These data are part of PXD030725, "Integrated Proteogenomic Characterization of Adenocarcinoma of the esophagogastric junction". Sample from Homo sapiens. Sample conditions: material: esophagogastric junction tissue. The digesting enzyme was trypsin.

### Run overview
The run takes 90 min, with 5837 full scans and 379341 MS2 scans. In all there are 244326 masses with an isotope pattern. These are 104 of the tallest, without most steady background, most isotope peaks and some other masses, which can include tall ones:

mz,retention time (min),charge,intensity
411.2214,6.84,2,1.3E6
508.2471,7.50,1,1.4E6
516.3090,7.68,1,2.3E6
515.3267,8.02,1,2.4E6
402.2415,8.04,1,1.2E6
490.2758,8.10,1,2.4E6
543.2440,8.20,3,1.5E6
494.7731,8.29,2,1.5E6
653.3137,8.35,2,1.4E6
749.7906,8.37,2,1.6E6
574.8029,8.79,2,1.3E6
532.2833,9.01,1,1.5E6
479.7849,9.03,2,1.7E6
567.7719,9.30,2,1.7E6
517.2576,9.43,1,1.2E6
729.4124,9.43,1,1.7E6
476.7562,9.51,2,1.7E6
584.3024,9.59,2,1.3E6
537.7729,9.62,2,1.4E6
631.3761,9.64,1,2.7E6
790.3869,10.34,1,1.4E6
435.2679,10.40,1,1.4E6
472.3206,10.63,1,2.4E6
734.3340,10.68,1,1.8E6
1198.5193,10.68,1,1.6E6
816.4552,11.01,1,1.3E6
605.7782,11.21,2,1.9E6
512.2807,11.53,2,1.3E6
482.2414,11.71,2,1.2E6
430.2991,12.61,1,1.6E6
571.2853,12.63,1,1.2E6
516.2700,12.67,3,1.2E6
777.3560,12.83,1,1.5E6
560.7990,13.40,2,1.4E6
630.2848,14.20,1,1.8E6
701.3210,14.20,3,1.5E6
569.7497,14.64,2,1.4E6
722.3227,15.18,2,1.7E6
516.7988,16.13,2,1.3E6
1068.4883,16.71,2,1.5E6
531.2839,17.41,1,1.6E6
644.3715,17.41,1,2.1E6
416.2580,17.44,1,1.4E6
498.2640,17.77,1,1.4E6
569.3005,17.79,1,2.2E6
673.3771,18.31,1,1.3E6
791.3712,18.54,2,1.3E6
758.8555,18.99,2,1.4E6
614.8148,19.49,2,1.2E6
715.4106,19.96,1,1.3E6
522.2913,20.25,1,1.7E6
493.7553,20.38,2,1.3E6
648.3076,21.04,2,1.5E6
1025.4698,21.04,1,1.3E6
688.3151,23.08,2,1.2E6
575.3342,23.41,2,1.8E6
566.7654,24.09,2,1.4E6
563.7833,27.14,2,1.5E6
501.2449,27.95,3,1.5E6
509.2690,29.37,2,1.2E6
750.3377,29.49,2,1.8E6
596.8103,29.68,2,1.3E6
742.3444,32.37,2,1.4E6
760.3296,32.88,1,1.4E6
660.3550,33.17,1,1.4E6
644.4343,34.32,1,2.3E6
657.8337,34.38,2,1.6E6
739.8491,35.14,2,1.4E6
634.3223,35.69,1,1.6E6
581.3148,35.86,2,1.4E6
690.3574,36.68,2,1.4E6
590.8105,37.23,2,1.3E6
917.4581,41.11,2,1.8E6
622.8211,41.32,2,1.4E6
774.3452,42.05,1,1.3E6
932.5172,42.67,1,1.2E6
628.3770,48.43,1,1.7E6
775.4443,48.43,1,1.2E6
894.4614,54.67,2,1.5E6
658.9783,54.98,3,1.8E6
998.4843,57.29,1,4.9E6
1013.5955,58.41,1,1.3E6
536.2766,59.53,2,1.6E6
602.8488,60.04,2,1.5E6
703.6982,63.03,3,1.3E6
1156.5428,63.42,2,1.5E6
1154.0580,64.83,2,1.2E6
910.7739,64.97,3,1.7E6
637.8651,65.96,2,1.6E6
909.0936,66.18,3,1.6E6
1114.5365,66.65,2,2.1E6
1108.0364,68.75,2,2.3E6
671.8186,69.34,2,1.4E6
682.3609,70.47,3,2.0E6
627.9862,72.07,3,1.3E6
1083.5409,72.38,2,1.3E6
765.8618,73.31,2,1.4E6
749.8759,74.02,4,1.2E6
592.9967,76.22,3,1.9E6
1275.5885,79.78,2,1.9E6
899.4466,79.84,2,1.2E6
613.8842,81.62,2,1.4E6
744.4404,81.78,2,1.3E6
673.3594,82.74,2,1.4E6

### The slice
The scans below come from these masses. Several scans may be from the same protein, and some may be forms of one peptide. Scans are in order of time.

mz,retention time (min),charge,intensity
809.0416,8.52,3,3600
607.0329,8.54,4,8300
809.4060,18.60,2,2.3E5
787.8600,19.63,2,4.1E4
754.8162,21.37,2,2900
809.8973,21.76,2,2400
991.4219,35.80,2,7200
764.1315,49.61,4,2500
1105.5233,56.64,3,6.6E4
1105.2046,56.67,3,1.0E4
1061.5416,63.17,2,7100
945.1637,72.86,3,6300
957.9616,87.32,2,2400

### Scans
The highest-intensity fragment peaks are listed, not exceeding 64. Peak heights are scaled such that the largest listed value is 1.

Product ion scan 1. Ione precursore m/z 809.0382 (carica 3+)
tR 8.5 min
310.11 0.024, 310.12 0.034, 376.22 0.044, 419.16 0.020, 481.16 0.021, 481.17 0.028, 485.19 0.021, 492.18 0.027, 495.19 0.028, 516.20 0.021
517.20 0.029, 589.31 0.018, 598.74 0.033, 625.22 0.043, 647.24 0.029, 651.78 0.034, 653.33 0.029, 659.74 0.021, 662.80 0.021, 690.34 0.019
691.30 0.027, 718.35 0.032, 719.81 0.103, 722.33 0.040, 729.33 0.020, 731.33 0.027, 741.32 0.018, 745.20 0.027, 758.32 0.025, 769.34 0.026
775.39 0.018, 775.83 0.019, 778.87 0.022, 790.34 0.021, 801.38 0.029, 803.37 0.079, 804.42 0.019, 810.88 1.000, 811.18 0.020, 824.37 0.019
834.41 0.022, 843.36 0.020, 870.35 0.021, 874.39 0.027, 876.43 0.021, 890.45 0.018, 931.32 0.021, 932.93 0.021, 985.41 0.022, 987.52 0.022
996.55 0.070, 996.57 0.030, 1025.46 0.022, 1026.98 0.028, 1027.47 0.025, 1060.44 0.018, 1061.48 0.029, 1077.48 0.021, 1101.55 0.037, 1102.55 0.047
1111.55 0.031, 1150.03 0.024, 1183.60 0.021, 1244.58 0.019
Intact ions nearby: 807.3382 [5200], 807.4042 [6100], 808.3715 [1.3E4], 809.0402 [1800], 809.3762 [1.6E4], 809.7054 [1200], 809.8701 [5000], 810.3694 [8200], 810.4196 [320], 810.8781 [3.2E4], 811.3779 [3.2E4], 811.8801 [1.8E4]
Peak identities:
* 376.22 = y4
* 690.34 = y8
* 719.81 = b15(2+)
* 758.32 = b8
* 803.37 = prec-17(3+)
* 834.41 = y18(2+)
* 890.45 = y10
* 987.52 = y11
* 1025.46 = b22(2+)
* 1026.98 = y23(2+)
* 1102.55 = y12
Proposed peptides: {"KDEGEGAAGAGDHKDPSLGAGEAASK": "90%"}

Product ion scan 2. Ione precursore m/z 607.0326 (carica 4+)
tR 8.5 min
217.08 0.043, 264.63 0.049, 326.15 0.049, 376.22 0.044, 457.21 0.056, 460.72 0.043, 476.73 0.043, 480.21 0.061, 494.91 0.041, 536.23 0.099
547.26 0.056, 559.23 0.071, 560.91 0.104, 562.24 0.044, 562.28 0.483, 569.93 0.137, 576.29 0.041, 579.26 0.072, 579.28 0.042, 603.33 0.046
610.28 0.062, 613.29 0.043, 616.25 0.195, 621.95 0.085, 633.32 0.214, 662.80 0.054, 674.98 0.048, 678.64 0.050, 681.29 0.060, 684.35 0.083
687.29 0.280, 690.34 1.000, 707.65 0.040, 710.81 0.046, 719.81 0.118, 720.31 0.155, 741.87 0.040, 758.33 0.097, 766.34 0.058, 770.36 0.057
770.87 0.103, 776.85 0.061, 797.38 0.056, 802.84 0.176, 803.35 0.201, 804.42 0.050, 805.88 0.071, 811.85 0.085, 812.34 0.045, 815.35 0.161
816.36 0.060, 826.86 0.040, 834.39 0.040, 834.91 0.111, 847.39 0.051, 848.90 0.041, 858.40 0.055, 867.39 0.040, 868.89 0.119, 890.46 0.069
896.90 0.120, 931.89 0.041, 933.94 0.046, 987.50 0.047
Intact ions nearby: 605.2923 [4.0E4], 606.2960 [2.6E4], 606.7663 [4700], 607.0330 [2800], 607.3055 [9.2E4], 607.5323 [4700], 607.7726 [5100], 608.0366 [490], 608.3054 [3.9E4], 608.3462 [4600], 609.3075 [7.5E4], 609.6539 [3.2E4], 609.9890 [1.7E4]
The same neutral mass as scan 1, at another charge and at about the same time. The peaks in common include scan 1's b8, b15(2+), y4, y8, y10 and y11.
Peak identities:
* 376.22 = y4
* 480.21 = b15(3+)
* 494.91 = y15(3+)
* 559.23 = b5
* 562.28 = y6
* 579.26 = b18(3+)
* 616.25 = b6
* 621.95 = b20(3+)
* 633.32 = y7
* 684.35 = y14(2+)
* 687.29 = b7
* 690.34 = y8
* 707.65 = b23(3+)
* 710.81 = b15-18(2+)
* 719.81 = b15(2+)
* 720.31 = b15(2+)+i
* 741.87 = y15(2+)
* 758.33 = b8
* 766.34 = y25(3+)
* 770.36 = y16(2+)
* 770.87 = y16(2+)+i
* 797.38 = y17-17(2+)
* 802.84 = b17-18(2+)
* 803.35 = b17-17(2+)
* 805.88 = y17(2+)
* 811.85 = b17(2+)
* 815.35 = b9
* 834.39 = y18(2+)
* 890.46 = y10
* 896.90 = b19(2+)
* 933.94 = y21(2+)
* 987.50 = y11
Proposed peptides: {"KDEGEGAAGAGDHKDPSLGAGEAASK": "99%"}

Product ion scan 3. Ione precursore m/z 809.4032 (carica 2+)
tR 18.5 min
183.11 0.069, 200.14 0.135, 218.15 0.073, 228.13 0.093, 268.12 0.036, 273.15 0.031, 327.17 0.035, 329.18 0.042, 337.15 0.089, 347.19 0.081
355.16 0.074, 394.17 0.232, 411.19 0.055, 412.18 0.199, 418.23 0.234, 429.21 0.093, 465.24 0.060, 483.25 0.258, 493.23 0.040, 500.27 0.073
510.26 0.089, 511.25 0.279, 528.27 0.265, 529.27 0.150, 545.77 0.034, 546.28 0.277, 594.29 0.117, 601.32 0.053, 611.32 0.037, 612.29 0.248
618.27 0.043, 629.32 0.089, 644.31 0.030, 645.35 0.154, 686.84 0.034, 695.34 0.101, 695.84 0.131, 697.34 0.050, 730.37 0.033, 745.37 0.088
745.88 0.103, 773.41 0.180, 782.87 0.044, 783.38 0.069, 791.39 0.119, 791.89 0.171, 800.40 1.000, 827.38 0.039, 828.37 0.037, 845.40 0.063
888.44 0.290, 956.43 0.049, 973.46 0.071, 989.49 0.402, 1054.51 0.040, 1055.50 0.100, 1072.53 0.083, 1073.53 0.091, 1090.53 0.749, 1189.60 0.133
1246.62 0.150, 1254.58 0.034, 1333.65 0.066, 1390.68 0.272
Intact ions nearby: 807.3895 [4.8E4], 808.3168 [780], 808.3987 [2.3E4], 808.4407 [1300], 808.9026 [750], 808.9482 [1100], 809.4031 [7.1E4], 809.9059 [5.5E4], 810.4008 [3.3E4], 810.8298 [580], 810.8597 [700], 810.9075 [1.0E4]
Peak identities:
* 200.14 = a2
* 218.15 = y2
* 228.13 = b2
* 268.12 = b3-17
* 329.18 = y3-18
* 347.19 = y3
* 355.16 = b4-17
* 411.19 = b5-18
* 412.18 = b5-17
* 418.23 = y4
* 429.21 = b5
* 510.26 = b6-18
* 511.25 = b6-17
* 528.27 = b6
* 545.77 = y10(2+)
* 546.28 = y5
* 611.32 = b7-18
* 612.29 = b7-17
* 629.32 = b7
* 645.35 = y6
* 686.84 = y14-18(2+)
* 695.84 = y14(2+)
* 730.37 = b8
* 745.37 = y15(2+)
* 745.88 = y15(2+)+i
* 773.41 = y7
* 800.40 = prec-18(2+)
* 827.38 = b9-18
* 828.37 = b9-17
* 845.40 = b9
* 888.44 = y8
* 956.43 = b10-17
* 973.46 = b10
* 989.49 = y9
* 1054.51 = b11-18
* 1055.50 = b11-17
* 1072.53 = b11
* 1073.53 = b11+i
* 1090.53 = y10
* 1189.60 = y11
* 1246.62 = y12
* 1254.58 = b13-17
* 1333.65 = y13
* 1390.68 = y14
Proposed peptides: {"QVGSGVTTDQVQAEAK": "99%"}

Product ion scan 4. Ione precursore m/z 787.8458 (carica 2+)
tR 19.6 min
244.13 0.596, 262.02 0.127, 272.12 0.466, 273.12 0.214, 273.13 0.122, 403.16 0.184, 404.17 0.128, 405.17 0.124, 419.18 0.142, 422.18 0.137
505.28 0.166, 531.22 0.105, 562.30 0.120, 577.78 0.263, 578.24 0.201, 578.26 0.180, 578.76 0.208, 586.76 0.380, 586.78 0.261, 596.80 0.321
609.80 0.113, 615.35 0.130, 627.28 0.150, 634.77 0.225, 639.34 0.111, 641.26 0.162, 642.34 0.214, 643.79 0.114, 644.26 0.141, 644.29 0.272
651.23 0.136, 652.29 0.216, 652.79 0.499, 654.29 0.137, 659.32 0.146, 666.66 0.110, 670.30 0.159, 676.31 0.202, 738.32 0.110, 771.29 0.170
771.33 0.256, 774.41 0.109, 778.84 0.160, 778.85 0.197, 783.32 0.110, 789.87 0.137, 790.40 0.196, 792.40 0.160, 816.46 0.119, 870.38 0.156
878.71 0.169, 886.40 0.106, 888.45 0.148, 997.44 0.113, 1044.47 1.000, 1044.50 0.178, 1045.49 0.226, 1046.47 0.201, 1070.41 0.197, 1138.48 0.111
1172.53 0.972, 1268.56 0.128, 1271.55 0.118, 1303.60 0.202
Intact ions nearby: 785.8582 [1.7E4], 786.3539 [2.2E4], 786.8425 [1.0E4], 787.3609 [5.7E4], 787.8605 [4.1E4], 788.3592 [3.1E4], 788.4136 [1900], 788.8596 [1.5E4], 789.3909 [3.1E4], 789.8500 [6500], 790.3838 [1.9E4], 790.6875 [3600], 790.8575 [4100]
Peak identities:
* 244.13 = a2
* 272.12 = b2
* 403.16 = b3
* 505.28 = y4
* 531.22 = b4
* 578.26 = y10-17(2+)
* 578.76 = y10-17(2+)+i
* 586.76 = y10(2+)
* 634.77 = b11(2+)
* 642.34 = y5
* 643.79 = y11-17(2+)
* 652.29 = y11(2+)
* 778.84 = prec-18(2+)
* 886.40 = y7
* 1044.47 = y9
* 1070.41 = b9
* 1172.53 = y10
* 1268.56 = b11
* 1303.60 = y11
Proposed peptides: {"[+57.0215]-DVMQGTDEHVVC[+57.0215]K": "60%", "D[+57.0215]VMQGTDEHVVC[+57.0215]K": "10%"}
Positional isomers that this scan does not fully resolve.

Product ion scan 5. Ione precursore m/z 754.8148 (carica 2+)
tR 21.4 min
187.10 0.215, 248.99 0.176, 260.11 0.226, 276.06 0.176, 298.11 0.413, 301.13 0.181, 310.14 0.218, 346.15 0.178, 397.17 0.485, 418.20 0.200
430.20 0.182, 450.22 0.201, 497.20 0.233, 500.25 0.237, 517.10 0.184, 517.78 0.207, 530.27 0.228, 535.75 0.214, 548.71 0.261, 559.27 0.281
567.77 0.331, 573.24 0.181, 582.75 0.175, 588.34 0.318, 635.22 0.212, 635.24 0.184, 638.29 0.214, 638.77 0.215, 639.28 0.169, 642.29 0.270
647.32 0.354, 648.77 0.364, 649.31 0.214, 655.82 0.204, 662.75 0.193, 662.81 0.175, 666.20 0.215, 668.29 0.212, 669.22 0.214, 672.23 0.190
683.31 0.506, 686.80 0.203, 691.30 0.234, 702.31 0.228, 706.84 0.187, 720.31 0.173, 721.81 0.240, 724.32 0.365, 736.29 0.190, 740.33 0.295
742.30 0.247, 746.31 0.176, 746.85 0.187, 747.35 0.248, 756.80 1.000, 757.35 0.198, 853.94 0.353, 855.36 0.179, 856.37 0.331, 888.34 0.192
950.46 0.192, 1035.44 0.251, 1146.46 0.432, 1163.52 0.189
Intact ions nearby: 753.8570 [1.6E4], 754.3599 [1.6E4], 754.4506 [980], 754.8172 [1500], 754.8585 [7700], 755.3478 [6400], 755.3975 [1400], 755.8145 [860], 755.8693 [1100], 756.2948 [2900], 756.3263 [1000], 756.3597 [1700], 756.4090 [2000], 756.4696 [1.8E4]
Peak identities: no assignments
Proposed peptides: no reliable match

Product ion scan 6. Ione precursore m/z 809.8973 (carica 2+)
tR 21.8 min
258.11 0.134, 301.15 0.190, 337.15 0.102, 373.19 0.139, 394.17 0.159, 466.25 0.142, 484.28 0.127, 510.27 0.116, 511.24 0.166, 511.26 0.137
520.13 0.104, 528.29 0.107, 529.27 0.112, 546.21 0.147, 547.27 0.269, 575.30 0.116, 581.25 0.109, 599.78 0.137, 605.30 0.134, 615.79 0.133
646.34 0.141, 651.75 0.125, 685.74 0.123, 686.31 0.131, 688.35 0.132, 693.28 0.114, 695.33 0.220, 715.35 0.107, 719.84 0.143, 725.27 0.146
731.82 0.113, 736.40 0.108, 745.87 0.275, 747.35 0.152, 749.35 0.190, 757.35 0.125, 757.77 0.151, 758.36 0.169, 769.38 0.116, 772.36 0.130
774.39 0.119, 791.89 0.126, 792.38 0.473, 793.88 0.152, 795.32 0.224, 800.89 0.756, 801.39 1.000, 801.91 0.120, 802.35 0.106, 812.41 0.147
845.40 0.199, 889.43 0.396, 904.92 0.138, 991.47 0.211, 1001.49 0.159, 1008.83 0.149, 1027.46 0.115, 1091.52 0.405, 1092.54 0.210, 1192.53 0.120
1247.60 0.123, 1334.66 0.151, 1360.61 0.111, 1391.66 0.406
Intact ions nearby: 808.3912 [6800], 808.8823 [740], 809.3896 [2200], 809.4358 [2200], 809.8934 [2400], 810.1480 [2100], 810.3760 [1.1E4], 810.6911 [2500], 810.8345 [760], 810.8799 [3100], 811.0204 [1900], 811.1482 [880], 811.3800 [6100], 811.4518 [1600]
Relative to scan 3, the neutral mass is about 0.99 Da heavier. Recurring here: that scan's b9. Moved by the same mass: that scan's y5 to 547.27, y6 to 646.34, y7 to 774.39, y8 to 889.43, y10 to 1091.52.
Peak identities:
* 301.15 = int VGSG
* 510.27 = b6-18
* 529.27 = y5-18
* 547.27 = y5
* 615.79 = y12-17(2+)
* 646.34 = y6
* 745.87 = y15(2+)
* 774.39 = y7
* 800.89 = prec-18(2+)
* 801.39 = prec-18(2+)+i
* 845.40 = b9
* 889.43 = y8
* 1091.52 = y10
* 1247.60 = y12
* 1391.66 = y14
Proposed peptides: {"QVGSGVTTDQVQ[+0.9840]AEAK": "95%"}

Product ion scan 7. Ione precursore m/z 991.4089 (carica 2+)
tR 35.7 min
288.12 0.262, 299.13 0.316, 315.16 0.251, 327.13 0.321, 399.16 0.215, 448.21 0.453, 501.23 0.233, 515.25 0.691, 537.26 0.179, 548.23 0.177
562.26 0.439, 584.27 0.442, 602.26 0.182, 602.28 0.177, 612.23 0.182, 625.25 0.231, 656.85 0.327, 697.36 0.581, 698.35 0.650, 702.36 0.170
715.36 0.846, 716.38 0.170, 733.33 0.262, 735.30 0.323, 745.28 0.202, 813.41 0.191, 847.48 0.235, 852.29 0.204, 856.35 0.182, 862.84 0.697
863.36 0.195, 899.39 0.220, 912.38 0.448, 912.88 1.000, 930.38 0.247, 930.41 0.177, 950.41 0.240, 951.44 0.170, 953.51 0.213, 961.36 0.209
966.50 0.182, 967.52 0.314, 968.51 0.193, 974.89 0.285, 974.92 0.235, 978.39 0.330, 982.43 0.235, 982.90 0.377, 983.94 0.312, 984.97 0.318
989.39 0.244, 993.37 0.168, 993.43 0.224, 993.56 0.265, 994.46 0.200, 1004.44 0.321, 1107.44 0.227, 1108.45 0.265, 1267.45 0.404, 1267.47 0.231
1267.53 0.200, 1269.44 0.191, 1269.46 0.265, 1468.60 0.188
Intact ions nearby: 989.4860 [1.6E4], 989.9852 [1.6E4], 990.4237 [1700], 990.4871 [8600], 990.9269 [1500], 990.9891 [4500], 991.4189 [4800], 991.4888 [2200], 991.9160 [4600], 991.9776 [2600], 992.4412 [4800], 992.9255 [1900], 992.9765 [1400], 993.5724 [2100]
Peak identities:
* 288.12 = int EAS
* 315.16 = b4
* 448.21 = y4
* 515.25 = b6
* 562.26 = y5
* 584.27 = b7-18
* 602.28 = b7
* 697.36 = b8-18
* 715.36 = b8
* 862.84 = y15(2+)
* 863.36 = y7
* 912.38 = y16(2+)
* 961.36 = y8-17
* 978.39 = y8
* 982.90 = prec-17(2+)
* 1004.44 = b10
* 1107.44 = y9
* 1108.45 = y9+i
* 1267.47 = y10
Proposed peptides: {"SAVGEASIC[+57.0215]EDDWNSGER": "99%"}

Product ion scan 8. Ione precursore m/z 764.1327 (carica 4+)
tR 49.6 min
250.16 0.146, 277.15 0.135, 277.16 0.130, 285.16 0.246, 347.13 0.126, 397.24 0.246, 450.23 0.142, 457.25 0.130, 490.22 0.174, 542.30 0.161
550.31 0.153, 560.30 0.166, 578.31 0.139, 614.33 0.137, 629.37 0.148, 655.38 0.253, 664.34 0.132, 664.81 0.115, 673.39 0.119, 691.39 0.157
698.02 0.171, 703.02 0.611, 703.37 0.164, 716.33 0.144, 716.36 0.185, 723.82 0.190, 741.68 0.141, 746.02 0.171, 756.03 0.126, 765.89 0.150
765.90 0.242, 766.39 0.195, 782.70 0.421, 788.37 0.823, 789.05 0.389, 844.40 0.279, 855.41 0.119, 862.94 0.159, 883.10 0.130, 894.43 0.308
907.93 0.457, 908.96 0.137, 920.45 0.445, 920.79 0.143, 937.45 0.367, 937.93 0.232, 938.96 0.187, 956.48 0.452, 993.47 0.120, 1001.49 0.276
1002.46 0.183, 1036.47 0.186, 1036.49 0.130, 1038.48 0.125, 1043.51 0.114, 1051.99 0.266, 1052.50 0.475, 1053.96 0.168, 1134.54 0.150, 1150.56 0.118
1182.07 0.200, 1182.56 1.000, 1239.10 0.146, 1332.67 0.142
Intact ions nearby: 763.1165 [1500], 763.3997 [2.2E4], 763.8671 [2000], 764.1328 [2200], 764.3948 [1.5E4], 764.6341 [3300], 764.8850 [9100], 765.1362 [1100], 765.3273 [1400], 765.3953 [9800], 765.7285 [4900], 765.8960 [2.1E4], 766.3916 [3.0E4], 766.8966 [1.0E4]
Peak identities:
* 277.15 = b2
* 490.22 = int PYTQ
* 560.30 = b5-18
* 578.31 = b5
* 673.39 = b6-18
* 691.39 = b6
* 723.82 = y12(2+)
* 756.03 = y19(3+)
* 788.37 = y20(3+)
* 844.40 = y14(2+)
* 937.45 = y16(2+)
* 1001.49 = y17(2+)
* 1036.47 = y9
* 1043.51 = y18-17(2+)
* 1051.99 = y18(2+)
* 1052.50 = y18(2+)+i
* 1182.07 = y20(2+)
* 1332.67 = y23(2+)
Proposed peptides: {"IYISTLPYTQSVQIC[+57.0215]HIEGSQHHVDK": "90%"}

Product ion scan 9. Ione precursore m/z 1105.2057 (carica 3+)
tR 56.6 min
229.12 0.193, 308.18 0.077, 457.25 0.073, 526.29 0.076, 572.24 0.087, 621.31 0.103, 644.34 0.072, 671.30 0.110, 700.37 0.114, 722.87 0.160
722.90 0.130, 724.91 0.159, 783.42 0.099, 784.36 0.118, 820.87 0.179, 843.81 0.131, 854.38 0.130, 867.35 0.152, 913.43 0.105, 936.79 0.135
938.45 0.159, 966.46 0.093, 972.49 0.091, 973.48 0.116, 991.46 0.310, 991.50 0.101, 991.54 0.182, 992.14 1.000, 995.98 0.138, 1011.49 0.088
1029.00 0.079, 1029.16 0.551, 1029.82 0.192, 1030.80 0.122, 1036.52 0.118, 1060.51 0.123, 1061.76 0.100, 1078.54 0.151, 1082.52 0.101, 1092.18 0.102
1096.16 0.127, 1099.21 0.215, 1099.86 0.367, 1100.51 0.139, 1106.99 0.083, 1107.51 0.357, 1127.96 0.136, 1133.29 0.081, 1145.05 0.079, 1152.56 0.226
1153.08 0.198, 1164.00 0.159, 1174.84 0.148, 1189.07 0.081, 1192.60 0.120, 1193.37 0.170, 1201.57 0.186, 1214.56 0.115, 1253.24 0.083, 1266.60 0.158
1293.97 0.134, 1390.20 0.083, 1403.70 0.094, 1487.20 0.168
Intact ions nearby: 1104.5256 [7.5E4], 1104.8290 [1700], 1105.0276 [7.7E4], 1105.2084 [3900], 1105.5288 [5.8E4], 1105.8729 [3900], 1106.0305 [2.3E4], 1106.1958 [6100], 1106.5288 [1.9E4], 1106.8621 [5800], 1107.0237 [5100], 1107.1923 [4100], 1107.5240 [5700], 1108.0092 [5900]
Peak identities:
* 229.12 = b2
* 526.29 = b5
* 722.90 = y13(2+)
* 784.36 = b7
* 938.45 = y8
* 972.49 = y18(2+)
* 1011.49 = b9
* 1036.52 = y19(2+)
* 1099.21 = prec-18(3+)
* 1192.60 = y23-18(2+)
* 1201.57 = y23(2+)
Proposed peptides: {"VELPSEEQVSGSQGPSEEKPAPLATEVFDEK": "90%"}

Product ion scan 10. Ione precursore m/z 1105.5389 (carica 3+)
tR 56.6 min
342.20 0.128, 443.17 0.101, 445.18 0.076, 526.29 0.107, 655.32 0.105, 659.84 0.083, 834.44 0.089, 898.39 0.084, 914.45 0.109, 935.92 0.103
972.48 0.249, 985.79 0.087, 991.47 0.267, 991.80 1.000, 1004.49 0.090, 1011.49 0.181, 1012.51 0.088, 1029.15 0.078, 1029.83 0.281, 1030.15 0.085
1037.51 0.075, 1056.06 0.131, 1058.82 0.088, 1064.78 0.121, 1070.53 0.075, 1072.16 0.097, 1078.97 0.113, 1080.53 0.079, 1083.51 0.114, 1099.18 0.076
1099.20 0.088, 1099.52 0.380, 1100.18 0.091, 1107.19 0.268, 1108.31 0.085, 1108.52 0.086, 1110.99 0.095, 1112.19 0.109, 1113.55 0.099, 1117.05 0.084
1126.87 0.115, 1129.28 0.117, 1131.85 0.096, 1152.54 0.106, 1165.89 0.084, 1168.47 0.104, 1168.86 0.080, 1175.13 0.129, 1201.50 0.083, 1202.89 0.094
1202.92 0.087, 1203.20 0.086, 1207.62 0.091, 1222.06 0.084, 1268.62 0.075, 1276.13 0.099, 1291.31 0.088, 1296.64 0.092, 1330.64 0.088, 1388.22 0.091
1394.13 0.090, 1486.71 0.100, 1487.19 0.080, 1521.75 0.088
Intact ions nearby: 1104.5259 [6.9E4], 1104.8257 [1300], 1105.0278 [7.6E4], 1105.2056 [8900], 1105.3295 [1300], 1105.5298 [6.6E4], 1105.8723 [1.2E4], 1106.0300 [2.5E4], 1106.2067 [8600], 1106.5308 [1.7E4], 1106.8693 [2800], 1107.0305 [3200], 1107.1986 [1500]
Peak identities:
* 342.20 = b3
* 526.29 = b5
* 655.32 = b6
* 972.48 = y18(2+)
* 991.47 = y28(3+)
* 991.80 = y28(3+)+i
* 1011.49 = b9
* 1080.53 = b10-18
* 1083.51 = b21(2+)
* 1099.20 = prec-18(3+)
* 1099.52 = prec-17(3+)
* 1108.52 = y21(2+)
* 1330.64 = b26-17(2+)
* 1486.71 = y28(2+)
Proposed peptides: {"VELPSEEQVSGSQGPSEEKPAPLATEVFDEK as its M+1 isotope": "40%", "VELPSEEQVSGSQ[+0.9840]GPSEEKPAPLATEVFDEK": "10%"}
A deamidated peptide is hard to tell from a heavier isotope of the unmodified one.

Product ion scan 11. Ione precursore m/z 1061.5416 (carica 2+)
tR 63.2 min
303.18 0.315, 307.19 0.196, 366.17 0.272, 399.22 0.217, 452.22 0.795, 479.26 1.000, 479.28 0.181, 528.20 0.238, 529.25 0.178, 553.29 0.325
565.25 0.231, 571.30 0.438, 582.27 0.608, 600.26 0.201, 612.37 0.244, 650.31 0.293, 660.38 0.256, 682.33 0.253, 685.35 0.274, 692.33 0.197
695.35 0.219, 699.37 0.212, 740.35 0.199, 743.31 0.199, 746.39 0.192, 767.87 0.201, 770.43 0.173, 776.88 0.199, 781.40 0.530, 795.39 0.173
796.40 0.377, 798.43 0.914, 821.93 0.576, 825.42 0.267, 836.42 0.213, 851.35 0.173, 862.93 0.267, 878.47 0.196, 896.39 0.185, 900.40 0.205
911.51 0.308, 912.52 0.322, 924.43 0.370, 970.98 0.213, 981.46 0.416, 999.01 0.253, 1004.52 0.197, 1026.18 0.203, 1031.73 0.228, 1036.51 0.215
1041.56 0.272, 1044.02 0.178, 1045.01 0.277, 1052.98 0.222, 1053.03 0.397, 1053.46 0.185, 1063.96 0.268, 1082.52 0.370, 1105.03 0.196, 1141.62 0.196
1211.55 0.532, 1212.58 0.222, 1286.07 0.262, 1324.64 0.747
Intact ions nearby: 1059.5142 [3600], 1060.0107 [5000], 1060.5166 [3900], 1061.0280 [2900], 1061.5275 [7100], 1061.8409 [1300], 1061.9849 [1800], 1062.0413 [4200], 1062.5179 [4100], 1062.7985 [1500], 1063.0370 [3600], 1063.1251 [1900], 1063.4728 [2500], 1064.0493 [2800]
Peak identities:
* 399.22 = b4
* 452.22 = y5
* 553.29 = b6-18
* 571.30 = b6
* 685.35 = b7
* 767.87 = y15-17(2+)
* 770.43 = a8
* 781.40 = b8-17
* 795.39 = y8
* 798.43 = b8
* 911.51 = b9
* 912.52 = b9+i
* 924.43 = y9
* 981.46 = y10
* 1053.03 = prec-17(2+)
* 1082.52 = y11
* 1141.62 = b11
* 1211.55 = y12
* 1324.64 = y13
Proposed peptides: {"VLGETANILETGETLEPAGAH": "99%"}

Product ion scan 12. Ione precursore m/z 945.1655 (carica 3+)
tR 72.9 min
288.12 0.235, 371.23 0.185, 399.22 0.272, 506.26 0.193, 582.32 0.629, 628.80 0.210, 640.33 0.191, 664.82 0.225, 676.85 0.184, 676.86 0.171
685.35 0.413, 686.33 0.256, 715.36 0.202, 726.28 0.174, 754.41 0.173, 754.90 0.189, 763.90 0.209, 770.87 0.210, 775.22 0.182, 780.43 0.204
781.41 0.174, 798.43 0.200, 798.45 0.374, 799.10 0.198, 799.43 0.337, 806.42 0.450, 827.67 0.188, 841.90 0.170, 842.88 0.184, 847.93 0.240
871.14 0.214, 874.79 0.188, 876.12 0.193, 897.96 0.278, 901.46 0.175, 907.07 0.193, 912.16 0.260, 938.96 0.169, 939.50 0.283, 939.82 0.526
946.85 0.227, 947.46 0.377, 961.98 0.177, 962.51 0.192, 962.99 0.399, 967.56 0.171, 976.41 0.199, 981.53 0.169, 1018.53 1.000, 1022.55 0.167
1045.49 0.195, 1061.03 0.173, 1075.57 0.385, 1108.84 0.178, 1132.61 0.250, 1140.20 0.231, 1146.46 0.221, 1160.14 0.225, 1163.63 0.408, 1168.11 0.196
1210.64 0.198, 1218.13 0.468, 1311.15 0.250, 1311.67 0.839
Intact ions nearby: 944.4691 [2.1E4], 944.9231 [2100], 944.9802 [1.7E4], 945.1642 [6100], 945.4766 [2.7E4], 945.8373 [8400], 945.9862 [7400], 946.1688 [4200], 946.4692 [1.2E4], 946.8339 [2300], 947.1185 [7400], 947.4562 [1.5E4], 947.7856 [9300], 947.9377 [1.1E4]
Against scan 11, this peptide measures about 711.41 Da heavier. Shared peaks include that scan's b4, b7 and b8. Moved by the same mass: scan 11's y5 to 1163.63 (y11 here).
Peak identities:
* 399.22 = b4
* 582.32 = y11(2+)
* 685.35 = b7
* 780.43 = b8-18
* 781.41 = b8-17
* 798.43 = b8
* 939.50 = prec-17(3+)
* 961.98 = y18(2+)
* 1018.53 = y19(2+)
* 1022.55 = b10-18
* 1163.63 = y11
* 1218.13 = y23(2+)
* 1311.15 = y25(2+)
Proposed peptides: {"VLGETANILETGETLEPAGAHLVLEEK": "60%"}

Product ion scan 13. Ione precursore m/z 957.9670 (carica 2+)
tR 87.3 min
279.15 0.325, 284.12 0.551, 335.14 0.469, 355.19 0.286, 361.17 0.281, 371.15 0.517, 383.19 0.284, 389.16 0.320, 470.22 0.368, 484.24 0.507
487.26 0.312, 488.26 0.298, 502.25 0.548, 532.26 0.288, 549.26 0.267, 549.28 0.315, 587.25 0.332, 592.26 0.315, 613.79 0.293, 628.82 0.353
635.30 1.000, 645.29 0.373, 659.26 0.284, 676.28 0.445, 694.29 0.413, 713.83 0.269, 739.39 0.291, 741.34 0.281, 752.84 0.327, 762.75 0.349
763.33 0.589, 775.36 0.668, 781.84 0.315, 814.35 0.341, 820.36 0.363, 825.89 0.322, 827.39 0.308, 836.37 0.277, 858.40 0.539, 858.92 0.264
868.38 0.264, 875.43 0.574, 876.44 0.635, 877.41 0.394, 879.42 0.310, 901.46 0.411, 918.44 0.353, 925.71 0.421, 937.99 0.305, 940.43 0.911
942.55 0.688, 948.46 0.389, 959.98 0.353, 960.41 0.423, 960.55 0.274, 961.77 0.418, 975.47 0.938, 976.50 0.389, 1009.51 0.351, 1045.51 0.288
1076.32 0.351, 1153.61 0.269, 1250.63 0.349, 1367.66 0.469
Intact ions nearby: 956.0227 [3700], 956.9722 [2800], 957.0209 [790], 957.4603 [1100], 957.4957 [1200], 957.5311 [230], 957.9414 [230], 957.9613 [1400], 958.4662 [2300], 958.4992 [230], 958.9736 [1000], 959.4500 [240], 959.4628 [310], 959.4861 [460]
Peak identities:
* 284.12 = int PAD
* 361.17 = a4
* 371.15 = b4-18
* 383.19 = int PADV
* 389.16 = b4
* 484.24 = b5-18
* 502.25 = b5
* 635.30 = y6
* 763.33 = b7
* 858.40 = b8-18
* 940.43 = y9
* 975.47 = b9
* 1367.66 = b13
Proposed peptides: {"ESATITC[+57.0215]LVTGFSPADVF": "85%"}

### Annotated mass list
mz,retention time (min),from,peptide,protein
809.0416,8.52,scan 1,KDEGEGAAGAGDHKDPSLGAGEAASK,AKAP12
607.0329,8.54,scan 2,KDEGEGAAGAGDHKDPSLGAGEAASK,AKAP12
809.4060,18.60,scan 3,QVGSGVTTDQVQAEAK,IGHM (or a close relative)
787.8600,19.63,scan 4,[+57.0215]-DVMQGTDEHVVC[+57.0215]K (uncertain),"IGHM, if the peptide is right"
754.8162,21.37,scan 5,no label,-
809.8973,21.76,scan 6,QVGSGVTTDQVQ[+0.9840]AEAK,IGHM (or a close relative)
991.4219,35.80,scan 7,SAVGEASIC[+57.0215]EDDWNSGER,IGHM
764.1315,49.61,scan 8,IYISTLPYTQSVQIC[+57.0215]HIEGSQHHVDK,AKAP1
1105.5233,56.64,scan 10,VELPSEEQVSGSQGPSEEKPAPLATEVFDEK as its M+1 isotope (only a guess),"AKAP12, if the peptide is right"
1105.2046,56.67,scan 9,VELPSEEQVSGSQGPSEEKPAPLATEVFDEK,AKAP12
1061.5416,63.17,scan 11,VLGETANILETGETLEPAGAH,AKAP12
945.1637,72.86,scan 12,VLGETANILETGETLEPAGAHLVLEEK (uncertain),"AKAP12, if the peptide is right"
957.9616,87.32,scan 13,ESATITC[+57.0215]LVTGFSPADVF,IGHM (or a close relative)

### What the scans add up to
- Scans 1, 2, 9 and 11: 3 peptides of A-kinase anchor protein 12 (AKAP12, Q02952). These scans cover residues 203-228, 377-407 and 1430-1450 of its 1782 residues. Scans 10 and 12 may belong here too.
- Scans 3, 6, 7 and 13: 3 peptides of Immunoglobulin heavy constant mu (IGHM, P01871). These scans cover residues 154-169, 283-300 and 345-362 of its 474 residues. 2 of the peptides could also come from a close relative. Scan 4 may belong here too.